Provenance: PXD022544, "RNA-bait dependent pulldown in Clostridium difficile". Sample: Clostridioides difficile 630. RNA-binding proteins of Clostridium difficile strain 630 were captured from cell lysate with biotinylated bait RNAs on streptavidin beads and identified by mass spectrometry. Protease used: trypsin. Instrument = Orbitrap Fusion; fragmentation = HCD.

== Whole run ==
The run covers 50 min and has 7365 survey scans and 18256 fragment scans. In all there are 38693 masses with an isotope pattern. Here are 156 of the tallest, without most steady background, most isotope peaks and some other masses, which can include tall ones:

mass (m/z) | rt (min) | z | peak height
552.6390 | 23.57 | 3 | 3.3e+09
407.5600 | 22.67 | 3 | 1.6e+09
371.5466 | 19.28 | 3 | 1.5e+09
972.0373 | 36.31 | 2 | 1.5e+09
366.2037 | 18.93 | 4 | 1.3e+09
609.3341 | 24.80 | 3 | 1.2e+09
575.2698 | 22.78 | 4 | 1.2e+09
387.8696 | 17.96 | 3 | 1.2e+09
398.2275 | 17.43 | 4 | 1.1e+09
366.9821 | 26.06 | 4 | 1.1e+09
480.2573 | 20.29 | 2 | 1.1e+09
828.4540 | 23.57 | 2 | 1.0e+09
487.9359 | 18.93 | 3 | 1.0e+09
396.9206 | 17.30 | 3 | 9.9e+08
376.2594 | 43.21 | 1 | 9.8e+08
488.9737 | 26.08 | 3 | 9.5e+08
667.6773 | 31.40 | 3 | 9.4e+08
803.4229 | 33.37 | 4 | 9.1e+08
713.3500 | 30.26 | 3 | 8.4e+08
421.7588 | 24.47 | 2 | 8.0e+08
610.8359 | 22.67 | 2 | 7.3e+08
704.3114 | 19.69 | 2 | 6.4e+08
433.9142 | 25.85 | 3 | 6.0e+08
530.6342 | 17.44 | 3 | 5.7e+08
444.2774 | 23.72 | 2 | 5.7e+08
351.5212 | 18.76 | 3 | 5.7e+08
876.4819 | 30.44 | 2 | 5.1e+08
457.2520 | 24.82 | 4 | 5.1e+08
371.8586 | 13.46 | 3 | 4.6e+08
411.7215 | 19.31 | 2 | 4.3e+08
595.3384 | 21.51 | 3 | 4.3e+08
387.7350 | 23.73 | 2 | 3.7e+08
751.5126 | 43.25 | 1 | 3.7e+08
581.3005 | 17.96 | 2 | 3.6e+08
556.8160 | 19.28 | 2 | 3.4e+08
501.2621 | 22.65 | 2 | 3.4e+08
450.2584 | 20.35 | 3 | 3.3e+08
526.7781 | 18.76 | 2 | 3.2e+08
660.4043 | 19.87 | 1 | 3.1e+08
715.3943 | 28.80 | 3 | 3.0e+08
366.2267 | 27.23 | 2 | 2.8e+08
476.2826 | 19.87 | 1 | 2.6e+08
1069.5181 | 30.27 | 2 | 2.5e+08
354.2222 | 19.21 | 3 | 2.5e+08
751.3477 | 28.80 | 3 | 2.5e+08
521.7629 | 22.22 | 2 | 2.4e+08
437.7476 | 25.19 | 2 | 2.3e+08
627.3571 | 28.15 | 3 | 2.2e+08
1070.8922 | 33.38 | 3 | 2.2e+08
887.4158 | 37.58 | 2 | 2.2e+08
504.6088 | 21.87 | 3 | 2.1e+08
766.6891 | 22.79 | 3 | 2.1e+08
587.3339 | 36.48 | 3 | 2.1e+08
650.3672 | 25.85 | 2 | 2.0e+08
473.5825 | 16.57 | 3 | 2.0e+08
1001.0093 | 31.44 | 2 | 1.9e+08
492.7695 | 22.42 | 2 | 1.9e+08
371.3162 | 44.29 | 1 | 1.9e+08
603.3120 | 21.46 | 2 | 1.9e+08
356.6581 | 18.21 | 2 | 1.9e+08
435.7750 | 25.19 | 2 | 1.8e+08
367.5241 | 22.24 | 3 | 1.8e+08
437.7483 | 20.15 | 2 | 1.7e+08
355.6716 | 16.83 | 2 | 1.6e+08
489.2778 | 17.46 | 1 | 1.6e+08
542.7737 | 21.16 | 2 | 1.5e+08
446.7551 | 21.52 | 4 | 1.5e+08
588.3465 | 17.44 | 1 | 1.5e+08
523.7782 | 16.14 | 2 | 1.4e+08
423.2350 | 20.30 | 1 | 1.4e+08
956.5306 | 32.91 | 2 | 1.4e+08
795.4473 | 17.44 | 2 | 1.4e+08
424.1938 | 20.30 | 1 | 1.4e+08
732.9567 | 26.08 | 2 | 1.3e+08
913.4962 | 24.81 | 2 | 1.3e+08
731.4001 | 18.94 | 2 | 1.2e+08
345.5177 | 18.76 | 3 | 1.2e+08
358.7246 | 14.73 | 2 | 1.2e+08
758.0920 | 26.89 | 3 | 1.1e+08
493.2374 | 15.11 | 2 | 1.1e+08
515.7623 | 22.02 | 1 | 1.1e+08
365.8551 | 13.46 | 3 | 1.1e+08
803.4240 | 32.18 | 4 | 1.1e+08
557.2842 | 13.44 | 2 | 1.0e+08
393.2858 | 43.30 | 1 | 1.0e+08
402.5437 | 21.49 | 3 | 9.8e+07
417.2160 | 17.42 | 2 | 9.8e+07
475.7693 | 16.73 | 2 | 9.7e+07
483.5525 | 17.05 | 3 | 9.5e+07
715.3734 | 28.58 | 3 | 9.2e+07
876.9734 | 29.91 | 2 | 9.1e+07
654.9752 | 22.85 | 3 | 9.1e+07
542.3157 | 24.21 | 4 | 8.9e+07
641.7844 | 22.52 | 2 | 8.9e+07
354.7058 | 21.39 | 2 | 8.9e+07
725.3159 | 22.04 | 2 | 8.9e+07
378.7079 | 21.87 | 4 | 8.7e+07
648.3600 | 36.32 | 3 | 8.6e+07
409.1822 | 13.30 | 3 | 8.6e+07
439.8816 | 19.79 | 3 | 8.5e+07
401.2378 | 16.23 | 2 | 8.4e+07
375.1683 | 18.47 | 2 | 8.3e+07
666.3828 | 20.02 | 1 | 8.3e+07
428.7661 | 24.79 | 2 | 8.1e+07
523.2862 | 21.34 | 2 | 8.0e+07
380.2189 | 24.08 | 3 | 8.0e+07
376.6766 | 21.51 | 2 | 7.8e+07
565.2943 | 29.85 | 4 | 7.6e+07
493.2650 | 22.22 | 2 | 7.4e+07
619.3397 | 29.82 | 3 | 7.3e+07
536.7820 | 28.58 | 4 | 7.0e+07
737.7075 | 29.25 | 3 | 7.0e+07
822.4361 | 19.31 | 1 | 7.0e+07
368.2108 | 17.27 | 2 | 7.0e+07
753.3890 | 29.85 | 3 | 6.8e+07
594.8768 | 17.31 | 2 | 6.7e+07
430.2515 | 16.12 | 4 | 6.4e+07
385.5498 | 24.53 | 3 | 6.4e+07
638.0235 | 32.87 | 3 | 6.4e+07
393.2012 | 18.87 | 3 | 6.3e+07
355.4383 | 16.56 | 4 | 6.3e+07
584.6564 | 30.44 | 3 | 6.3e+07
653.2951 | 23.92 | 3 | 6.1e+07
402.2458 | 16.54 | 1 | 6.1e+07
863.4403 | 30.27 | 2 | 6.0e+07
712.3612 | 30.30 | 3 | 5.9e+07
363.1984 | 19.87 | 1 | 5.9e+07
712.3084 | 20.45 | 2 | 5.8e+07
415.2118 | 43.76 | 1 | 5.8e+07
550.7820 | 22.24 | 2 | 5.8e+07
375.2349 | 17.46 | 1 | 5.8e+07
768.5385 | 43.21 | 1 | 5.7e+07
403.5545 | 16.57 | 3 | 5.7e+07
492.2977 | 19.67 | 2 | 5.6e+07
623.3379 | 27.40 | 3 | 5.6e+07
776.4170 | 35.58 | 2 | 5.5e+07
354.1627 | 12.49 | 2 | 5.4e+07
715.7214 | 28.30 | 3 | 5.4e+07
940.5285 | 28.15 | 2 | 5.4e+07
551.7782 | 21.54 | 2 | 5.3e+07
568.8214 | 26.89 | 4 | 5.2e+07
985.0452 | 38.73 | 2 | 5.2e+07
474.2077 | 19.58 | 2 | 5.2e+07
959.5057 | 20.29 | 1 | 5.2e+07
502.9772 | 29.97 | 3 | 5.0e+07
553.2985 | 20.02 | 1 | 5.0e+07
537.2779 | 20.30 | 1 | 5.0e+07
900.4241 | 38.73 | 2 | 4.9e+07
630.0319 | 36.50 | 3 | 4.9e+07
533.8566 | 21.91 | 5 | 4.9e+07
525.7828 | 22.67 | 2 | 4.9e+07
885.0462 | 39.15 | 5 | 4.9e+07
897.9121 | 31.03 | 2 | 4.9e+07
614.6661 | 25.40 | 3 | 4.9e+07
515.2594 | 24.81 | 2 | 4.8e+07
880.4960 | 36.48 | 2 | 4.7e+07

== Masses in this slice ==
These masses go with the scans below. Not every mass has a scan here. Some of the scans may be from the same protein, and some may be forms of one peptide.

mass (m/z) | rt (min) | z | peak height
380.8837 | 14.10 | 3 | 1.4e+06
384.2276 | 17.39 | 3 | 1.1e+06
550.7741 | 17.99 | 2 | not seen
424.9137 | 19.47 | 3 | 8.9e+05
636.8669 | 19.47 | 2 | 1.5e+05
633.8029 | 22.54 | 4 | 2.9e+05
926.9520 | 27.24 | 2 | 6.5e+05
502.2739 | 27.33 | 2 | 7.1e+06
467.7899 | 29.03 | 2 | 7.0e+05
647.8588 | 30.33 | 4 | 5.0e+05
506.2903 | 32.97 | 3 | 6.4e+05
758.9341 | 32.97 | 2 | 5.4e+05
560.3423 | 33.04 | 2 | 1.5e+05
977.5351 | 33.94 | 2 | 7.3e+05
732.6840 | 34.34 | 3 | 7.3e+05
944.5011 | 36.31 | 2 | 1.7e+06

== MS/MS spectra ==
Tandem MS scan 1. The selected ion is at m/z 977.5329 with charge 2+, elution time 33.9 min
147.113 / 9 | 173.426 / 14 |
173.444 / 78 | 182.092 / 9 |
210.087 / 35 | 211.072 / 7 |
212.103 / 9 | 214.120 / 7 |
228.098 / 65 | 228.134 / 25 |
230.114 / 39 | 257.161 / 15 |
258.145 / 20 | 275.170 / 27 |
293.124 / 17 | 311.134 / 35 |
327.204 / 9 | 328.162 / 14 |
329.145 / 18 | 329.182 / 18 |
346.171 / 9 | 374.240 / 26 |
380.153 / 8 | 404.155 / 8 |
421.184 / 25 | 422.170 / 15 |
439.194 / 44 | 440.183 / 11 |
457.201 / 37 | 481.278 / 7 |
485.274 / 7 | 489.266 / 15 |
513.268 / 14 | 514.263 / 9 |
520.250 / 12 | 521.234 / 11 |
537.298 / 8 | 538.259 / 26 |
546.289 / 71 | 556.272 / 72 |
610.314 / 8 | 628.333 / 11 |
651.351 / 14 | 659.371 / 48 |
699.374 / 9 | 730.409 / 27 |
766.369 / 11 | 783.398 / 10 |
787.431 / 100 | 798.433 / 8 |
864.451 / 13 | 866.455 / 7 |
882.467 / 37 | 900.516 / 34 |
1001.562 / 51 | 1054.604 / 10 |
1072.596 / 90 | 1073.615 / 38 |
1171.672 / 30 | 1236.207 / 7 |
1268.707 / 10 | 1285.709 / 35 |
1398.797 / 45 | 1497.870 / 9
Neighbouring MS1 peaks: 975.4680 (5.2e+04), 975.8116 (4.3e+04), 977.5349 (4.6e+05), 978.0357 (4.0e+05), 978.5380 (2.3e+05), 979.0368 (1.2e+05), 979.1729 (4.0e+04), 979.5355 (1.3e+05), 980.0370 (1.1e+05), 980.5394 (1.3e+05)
Peptide matches: no confident match

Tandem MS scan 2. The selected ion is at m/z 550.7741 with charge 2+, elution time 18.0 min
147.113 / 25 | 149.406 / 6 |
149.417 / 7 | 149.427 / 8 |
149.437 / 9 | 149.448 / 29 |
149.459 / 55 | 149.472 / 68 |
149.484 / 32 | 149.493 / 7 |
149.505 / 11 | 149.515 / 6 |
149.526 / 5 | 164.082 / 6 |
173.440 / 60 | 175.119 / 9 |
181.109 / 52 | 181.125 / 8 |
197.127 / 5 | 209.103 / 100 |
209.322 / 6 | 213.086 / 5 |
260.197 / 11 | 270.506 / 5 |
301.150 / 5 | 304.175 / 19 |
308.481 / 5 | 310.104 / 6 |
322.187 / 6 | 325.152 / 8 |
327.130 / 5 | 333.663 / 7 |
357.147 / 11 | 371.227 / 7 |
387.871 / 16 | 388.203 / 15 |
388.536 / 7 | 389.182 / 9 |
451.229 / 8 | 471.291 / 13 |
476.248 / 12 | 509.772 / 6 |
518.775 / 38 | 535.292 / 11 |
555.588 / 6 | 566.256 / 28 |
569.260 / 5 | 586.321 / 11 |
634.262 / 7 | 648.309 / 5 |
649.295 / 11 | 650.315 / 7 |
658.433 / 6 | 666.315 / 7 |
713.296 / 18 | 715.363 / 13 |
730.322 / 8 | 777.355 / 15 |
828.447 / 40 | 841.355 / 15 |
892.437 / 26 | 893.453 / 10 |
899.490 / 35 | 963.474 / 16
Peptide matches:
- HALEDM[Oxidation]QIK	99%
From: DNA 3'-5' helicase (CD630_10380, Q18AN6)
Ions assigned:
147.113  y1
181.109  a2
209.103  b2
260.197  y2
304.175  b3-H2O
322.187  b3
357.147  b6++
371.227  y3-NH3
451.229  b4
471.291  y4-CH4SO
518.775  p-CH4SO++
535.292  y4
566.256  b5
586.321  y5-CH4SO
649.295  b6-CH4SO
650.315  y5
713.296  b6
715.363  y6-CH4SO
777.355  b7-CH4SO
828.447  y7-CH4SO
841.355  b7
892.437  y7
963.474  y8

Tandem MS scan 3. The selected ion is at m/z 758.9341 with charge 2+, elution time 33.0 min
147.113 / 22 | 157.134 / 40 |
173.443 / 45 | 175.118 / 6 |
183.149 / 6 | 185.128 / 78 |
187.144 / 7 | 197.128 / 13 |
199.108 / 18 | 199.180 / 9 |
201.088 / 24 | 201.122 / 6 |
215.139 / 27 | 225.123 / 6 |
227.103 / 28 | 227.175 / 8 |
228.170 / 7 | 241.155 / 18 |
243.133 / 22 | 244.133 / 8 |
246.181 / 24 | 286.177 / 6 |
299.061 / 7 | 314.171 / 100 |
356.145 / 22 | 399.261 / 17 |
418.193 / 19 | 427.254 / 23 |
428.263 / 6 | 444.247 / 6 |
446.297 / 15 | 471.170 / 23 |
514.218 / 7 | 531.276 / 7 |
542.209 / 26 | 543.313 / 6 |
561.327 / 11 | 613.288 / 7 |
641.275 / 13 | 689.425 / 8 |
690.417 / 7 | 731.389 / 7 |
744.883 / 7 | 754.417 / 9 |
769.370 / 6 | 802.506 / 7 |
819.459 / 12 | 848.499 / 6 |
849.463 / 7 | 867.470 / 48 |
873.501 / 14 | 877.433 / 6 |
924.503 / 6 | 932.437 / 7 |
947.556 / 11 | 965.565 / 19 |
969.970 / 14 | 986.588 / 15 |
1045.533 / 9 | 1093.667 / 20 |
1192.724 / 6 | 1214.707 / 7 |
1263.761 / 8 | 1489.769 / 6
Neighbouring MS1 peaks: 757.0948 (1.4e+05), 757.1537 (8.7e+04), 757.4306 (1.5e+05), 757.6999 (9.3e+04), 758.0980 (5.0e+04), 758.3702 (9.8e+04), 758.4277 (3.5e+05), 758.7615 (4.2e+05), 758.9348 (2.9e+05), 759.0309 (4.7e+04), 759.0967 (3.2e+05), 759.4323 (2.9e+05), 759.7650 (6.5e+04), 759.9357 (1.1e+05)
Peptide matches:
- SSKDILDLANTLVK	90%
From: DNA 3'-5' helicase (CD630_10380, Q18AN6)
Ions assigned:
147.113  y1
228.170  y2-H2O
246.181  y2
418.193  b4
531.276  b5
873.501  y8
986.588  y9
1214.707  y11
Likely also present: LAEIIPEEDAVKYLKDSIVK (3+, m/z 758.43): b2 185.128, b3 314.171, b4 427.254, y4 446.297, y5 561.327, y7 802.506, y8 965.565, y9 1093.667, y10 1192.724, y11 1263.761

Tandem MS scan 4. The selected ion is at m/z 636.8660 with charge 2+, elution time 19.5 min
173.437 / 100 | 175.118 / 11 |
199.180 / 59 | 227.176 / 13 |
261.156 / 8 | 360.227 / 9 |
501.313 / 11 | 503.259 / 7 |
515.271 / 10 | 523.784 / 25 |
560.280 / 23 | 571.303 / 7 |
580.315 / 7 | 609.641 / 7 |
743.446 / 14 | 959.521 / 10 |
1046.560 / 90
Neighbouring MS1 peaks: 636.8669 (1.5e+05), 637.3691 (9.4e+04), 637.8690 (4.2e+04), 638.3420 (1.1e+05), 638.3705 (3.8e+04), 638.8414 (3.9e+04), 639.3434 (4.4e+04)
Peptide matches:
- IISSENKNLVR	99%
From: DNA 3'-5' helicase (CD630_10380, Q18AN6)
Ions assigned:
175.118  y1
199.180  a2
227.176  b2
501.313  y4
515.271  y9-NH3++
523.784  y9++
580.315  y10++
743.446  y6
959.521  y8
1046.560  y9

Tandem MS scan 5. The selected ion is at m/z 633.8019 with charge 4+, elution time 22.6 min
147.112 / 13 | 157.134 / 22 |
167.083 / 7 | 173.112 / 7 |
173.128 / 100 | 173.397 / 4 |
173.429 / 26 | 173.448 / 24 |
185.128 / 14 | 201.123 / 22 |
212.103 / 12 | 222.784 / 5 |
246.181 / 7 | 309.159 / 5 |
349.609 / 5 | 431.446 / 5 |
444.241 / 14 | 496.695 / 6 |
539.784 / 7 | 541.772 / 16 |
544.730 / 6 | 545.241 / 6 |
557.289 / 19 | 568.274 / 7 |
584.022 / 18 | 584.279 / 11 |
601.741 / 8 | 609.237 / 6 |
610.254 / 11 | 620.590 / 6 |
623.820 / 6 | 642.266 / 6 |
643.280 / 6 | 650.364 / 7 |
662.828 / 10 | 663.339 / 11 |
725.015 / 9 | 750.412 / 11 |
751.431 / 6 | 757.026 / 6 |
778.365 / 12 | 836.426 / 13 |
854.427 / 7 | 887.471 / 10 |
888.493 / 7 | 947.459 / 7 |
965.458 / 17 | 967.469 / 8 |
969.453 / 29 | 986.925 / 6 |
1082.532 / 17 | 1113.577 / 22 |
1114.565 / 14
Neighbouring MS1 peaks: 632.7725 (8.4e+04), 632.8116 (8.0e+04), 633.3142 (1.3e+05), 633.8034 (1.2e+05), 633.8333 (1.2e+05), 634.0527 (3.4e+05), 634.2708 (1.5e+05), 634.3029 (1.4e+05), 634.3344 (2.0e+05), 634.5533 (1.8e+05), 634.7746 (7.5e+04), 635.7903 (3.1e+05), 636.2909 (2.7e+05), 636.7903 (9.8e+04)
Peptide matches:
- TVPN[Deamidated]GM[Oxidation]GYKENPNPEHYNINVK	70%
- TVPNGM[Oxidation]GYKEN[Deamidated]PNPEHYNINVK	10%
From: DNA 3'-5' helicase (CD630_10380, Q18AN6), if the peptide is right
Ions assigned for the first candidate:
147.112  y1
173.128  a2
201.123  b2
246.181  y2
444.241  y7++
557.289  y9++
662.828  y11++
750.412  y6
887.471  y7
1113.577  y9

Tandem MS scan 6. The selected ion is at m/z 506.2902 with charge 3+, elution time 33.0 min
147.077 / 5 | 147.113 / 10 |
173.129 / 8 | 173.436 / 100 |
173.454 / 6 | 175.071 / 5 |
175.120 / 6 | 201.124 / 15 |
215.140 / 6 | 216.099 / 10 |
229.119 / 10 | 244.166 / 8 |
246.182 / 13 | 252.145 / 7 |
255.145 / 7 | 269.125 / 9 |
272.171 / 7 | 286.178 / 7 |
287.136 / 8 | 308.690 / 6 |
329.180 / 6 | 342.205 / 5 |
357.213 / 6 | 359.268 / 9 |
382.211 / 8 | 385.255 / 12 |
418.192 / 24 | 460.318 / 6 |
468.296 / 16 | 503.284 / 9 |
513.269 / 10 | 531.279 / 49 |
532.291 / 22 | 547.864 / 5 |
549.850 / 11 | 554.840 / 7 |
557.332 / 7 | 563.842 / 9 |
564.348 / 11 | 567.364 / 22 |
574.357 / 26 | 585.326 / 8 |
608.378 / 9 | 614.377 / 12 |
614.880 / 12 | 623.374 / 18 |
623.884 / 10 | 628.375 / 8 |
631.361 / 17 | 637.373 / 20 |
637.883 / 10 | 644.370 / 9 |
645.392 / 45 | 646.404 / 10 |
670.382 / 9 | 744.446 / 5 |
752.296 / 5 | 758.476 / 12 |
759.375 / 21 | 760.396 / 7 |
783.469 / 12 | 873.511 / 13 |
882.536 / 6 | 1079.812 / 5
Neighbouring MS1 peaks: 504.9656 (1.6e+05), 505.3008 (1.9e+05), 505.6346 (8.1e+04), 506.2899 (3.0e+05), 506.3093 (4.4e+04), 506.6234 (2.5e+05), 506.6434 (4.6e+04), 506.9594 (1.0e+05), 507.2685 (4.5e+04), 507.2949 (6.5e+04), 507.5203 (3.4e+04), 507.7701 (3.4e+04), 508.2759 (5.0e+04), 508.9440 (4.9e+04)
Same neutral mass as scan 3, at another charge and at about the same time. The peaks in common include scan 3's b4, b5, y1, y2 and y8.
Peptide matches:
- SSKDILDLANTLVK	99%
From: DNA 3'-5' helicase (CD630_10380, Q18AN6)
Ions assigned:
147.077  a2
147.113  y1
175.071  b2
246.182  y2
269.125  ANT-H2O internal
287.136  ANT internal
329.180  NTL internal
342.205  DIL internal
357.213  KDI internal
359.268  y3
418.192  b4
460.318  y4
503.284  a5
513.269  b5-H2O
531.279  b5
557.332  y5-NH3
574.357  y5
628.375  y6-NH3
644.370  b6
645.392  y6
758.476  y7
759.375  b7
873.511  y8
Likely also present: KLELEGLVVM[Oxidation]LPR (3+, m/z 504.97): y1 175.120, y2 272.171, y3 385.255, y4 532.291, y5 631.361, b6 670.382, b8 882.536

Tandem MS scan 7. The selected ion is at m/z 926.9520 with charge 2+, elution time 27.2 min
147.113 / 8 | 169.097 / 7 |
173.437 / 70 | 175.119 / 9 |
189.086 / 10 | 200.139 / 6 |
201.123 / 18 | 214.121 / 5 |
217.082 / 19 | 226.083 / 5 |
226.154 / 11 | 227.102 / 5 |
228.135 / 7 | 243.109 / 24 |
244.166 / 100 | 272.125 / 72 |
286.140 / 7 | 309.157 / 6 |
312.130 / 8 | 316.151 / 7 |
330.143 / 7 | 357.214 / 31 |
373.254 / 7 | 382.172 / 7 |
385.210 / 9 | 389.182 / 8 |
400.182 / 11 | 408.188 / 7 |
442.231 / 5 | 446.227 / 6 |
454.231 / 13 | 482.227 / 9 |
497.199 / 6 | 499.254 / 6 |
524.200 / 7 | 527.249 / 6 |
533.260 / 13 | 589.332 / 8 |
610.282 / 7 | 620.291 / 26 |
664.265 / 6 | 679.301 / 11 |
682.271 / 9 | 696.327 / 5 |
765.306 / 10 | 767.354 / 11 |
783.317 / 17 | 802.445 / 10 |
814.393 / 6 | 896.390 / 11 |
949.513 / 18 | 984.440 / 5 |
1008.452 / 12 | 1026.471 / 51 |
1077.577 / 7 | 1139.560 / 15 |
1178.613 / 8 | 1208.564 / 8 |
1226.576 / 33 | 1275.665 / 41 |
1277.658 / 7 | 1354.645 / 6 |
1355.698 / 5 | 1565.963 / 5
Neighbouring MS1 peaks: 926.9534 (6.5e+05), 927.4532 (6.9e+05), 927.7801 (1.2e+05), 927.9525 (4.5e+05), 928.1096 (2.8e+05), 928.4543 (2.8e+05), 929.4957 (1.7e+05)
Peptide matches:
- VGDINQSITGTFSSSDPK	99%
From: DNA 3'-5' helicase (CD630_10380, Q18AN6)
Ions assigned:
147.113  y1
200.139  IN-CO internal
201.123  SI internal
226.154  y2-H2O
228.135  IN internal
243.109  NQ internal
244.166  y2
272.125  b3
286.140  GDI internal
312.130  NQS-H2O internal
330.143  NQS internal
357.214  a4
385.210  b4
400.182  GDIN internal
446.227  y4
482.227  b5-NH3
499.254  b5
533.260  y5
610.282  b6-NH3
620.291  y6
696.327  b7-H2O
767.354  y7
1008.452  y10-H2O
1026.471  y10
1139.560  y11
1208.564  y12-H2O
1226.576  y12
1354.645  y13
Likely also present: SEAQGATKPSNM[Oxidation]DTAPTQFNVTDVVR (3+, m/z 927.45): y1 175.119, b2 217.082, y3 373.254, y5 589.332, y7 802.445, y8 949.513, y9 1077.577, y10 1178.613, y11 1275.665

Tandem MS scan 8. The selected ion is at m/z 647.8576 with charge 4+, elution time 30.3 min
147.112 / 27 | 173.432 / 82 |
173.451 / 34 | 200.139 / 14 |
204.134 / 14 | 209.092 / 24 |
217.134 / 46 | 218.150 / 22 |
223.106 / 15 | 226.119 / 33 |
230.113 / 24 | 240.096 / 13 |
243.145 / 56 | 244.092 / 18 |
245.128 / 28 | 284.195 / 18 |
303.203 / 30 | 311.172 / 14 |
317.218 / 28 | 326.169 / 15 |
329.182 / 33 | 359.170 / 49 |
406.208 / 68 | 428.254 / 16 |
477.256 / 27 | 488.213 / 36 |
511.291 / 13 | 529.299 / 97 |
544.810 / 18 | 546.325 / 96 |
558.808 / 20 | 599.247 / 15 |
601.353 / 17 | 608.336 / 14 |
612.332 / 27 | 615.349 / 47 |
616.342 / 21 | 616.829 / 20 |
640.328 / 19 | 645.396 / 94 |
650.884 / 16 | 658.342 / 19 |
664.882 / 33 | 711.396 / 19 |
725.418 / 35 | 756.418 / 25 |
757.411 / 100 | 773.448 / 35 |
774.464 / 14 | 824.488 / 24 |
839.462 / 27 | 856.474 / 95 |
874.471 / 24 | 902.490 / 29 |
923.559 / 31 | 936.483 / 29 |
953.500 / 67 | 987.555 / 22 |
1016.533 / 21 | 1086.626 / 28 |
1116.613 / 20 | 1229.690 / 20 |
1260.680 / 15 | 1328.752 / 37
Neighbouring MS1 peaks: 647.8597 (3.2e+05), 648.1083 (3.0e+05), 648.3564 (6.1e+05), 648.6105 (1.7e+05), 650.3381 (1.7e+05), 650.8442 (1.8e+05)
Peptide matches:
- NKYPDKSIGILVPFNEQVTQVAK	99%
From: DNA 3'-5' helicase (CD630_10380, Q18AN6)
Ions assigned:
147.112  y1
200.139  y2-H2O
217.134  PF-CO internal
218.150  y2
226.119  b2-NH3
230.113  TQ internal
243.145  b2
244.092  NE internal
245.128  PF internal
284.195  IGI internal
311.172  QVT-H2O internal
317.218  y3
329.182  QVT internal
359.170  PFN internal
406.208  b3
428.254  y4-NH3
488.213  PFNE internal
529.299  y5-NH3
546.325  y5
558.808  b10++
615.349  b11++
645.396  y6
664.882  b12++
756.418  y7-NH3
773.448  y7
902.490  y8
1016.533  y9
1116.613  b10
1229.690  b11
1260.680  y11
1328.752  b12

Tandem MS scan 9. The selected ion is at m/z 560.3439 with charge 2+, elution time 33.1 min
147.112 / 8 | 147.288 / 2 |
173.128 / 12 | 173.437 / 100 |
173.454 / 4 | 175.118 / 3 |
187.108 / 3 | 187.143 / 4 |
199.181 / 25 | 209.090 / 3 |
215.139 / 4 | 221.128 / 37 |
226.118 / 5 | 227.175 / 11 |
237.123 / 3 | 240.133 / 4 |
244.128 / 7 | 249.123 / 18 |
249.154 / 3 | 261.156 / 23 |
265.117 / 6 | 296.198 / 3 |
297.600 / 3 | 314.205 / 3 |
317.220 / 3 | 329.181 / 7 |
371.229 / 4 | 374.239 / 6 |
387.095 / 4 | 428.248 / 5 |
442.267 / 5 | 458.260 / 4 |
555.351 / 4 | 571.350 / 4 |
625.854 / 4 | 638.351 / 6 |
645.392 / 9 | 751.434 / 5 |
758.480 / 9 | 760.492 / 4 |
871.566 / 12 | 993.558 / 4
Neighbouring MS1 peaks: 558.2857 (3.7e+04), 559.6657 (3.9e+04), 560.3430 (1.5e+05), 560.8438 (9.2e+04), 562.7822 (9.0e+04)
Peptide matches:
- TFIITNLVAK	98%
From: DNA 3'-5' helicase (CD630_10380, Q18AN6)
Ions assigned:
147.112  y1
221.128  a2
249.123  b2
317.220  y3
329.181  ITN internal
371.229  y7-NH3++
428.248  TNLV internal
442.267  IITN internal
645.392  y6
758.480  y7
871.566  y8

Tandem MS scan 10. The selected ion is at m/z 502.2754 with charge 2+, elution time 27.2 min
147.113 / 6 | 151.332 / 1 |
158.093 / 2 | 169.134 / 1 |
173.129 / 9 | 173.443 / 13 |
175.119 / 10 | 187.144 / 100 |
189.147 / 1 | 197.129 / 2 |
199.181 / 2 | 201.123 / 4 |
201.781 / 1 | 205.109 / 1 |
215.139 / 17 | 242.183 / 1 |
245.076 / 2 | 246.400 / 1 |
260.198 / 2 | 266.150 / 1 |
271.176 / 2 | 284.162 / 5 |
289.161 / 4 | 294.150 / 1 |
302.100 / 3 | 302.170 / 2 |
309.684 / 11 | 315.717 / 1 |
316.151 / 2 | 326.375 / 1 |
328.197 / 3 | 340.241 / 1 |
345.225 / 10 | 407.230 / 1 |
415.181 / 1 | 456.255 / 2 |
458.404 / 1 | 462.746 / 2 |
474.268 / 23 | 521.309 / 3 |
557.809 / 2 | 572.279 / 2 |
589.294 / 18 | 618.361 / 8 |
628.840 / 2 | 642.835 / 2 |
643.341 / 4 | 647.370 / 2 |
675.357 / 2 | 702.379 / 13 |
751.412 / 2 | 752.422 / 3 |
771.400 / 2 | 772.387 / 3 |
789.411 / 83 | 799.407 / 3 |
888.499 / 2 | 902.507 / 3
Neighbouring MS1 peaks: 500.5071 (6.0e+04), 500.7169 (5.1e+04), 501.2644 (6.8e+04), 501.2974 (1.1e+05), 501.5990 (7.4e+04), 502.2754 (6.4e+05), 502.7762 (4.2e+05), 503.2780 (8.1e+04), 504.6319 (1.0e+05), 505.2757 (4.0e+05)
Peptide matches:
- TLSLDEGLR	99%
From: DNA 3'-5' helicase (CD630_10380, Q18AN6)
Ions assigned:
158.093  y1-NH3
173.129  LS-CO internal
175.119  y1
187.144  a2
197.129  b2-H2O
201.123  LS internal
215.139  b2
245.076  DE internal
271.176  y2-NH3
284.162  b3-H2O
302.100  DEG internal
302.170  b3
316.151  SLD internal
328.197  y3-NH3
345.225  y3
415.181  LDEG internal
456.255  y4-H2O
474.268  y4
589.294  y5
702.379  y6
771.400  y7-H2O
772.387  y7-NH3
789.411  y7

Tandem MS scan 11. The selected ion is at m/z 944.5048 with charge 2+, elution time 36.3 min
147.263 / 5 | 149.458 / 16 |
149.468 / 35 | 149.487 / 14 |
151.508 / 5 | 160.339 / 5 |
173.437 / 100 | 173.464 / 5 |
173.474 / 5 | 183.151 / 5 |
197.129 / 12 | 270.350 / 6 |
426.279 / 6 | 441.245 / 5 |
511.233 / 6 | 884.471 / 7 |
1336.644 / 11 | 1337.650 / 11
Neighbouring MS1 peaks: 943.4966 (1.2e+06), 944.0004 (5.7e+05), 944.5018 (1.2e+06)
Peptide matches: unidentified

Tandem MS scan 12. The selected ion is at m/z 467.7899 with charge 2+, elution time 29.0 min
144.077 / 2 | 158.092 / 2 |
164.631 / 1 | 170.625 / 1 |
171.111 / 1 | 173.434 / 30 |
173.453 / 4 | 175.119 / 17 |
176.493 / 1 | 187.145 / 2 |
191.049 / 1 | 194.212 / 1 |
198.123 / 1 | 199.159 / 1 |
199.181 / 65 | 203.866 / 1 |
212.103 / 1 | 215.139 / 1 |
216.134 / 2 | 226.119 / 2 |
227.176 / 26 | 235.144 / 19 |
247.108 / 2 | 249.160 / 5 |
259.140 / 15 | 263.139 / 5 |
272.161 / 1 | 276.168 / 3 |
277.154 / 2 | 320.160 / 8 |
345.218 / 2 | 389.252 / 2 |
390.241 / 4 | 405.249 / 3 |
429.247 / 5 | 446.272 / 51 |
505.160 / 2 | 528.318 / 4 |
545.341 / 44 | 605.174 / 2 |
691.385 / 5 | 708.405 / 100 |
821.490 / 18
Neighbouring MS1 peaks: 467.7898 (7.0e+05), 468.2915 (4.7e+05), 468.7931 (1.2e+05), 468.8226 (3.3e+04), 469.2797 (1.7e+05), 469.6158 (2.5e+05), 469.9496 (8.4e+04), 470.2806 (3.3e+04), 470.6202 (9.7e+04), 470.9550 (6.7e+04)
Peptide matches:
- LLYVGITR	99%
From: DNA 3'-5' helicase (CD630_10380, Q18AN6)
Ions assigned:
158.092  y1-NH3
171.111  GI internal
175.119  y1
187.145  IT-CO internal
199.181  a2
215.139  IT internal
227.176  b2
235.144  YV-CO internal
249.160  LY-CO internal
259.140  y2-NH3
263.139  YV internal
272.161  GIT internal
276.168  y2
277.154  LY internal
320.160  YVG internal
389.252  y3
390.241  b3
429.247  y4-NH3
446.272  y4
528.318  b5-H2O
545.341  y5
708.405  y6
821.490  y7

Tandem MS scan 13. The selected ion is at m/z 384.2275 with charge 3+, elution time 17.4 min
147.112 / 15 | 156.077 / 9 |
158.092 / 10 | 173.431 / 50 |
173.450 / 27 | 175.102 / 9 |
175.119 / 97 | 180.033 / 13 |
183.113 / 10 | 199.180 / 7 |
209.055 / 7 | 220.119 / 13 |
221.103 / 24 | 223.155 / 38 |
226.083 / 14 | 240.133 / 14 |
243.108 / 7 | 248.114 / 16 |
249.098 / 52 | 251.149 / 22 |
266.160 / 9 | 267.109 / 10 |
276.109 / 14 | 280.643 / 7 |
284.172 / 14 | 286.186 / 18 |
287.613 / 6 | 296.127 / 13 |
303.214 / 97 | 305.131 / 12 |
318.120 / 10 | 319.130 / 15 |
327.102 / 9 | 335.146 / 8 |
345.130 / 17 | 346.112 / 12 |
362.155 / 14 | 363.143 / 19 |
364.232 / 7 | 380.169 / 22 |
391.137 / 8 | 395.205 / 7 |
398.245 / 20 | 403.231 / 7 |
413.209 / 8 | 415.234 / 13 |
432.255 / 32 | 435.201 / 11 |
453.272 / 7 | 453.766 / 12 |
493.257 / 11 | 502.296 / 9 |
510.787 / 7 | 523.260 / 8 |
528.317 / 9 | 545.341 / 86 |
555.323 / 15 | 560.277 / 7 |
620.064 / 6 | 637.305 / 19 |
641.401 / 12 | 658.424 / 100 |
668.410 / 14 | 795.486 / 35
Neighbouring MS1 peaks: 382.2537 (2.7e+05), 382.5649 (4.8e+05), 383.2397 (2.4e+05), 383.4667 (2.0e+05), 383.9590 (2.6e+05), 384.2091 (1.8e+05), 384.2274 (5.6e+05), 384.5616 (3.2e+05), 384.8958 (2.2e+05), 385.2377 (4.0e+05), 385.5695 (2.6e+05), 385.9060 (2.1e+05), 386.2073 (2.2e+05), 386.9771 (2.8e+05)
Peptide matches:
- LNQHIIEKR	99%
From: DNA 3'-5' helicase (CD630_10380, Q18AN6)
Ions assigned:
158.092  y1-NH3
175.119  y1
223.155  HI-CO internal
243.108  NQ internal
251.149  HI internal
286.186  y2-NH3
303.214  y2
364.232  HII internal
380.169  NQH internal
398.245  y6++
415.234  y3-NH3
432.255  y3
453.272  y7-H2O++
453.766  y7-NH3++
493.257  b4
510.787  y8-NH3++
528.317  y4-NH3
545.341  y4
641.401  y5-NH3
658.424  y5
795.486  y6

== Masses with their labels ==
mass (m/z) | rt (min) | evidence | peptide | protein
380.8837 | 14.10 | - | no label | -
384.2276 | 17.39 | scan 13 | LNQHIIEKR | DNA 3'-5' helicase (Q18AN6)
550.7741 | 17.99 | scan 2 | HALEDM[Oxidation]QIK | DNA 3'-5' helicase (Q18AN6)
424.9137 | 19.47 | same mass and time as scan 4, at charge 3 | IISSENKNLVR | DNA 3'-5' helicase (Q18AN6)
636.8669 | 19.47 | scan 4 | IISSENKNLVR | DNA 3'-5' helicase (Q18AN6)
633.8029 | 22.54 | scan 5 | TVPN[Deamidated]GM[Oxidation]GYKENPNPEHYNINVK (uncertain) | DNA 3'-5' helicase (Q18AN6), if the peptide is right
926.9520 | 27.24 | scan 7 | VGDINQSITGTFSSSDPK | DNA 3'-5' helicase (Q18AN6)
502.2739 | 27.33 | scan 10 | TLSLDEGLR | DNA 3'-5' helicase (Q18AN6)
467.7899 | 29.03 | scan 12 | LLYVGITR | DNA 3'-5' helicase (Q18AN6)
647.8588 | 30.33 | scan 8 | NKYPDKSIGILVPFNEQVTQVAK | DNA 3'-5' helicase (Q18AN6)
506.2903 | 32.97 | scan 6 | SSKDILDLANTLVK | DNA 3'-5' helicase (Q18AN6)
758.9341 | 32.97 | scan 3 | SSKDILDLANTLVK | DNA 3'-5' helicase (Q18AN6)
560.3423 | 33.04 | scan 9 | TFIITNLVAK | DNA 3'-5' helicase (Q18AN6)
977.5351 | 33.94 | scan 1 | no label | -
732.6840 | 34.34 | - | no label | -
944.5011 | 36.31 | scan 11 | no label | -

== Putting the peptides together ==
- Scans 2, 3, 4, 6, 7, 8, 9, 10, 12 and 13: 9 peptides of DNA 3'-5' helicase (CD630_10380, Q18AN6). These scans cover residues 32-41, 228-236, 264-292, 313-326, 339-347, 390-412, 688-695 and 729-737 of its 739 residues. Scan 5 may belong here too.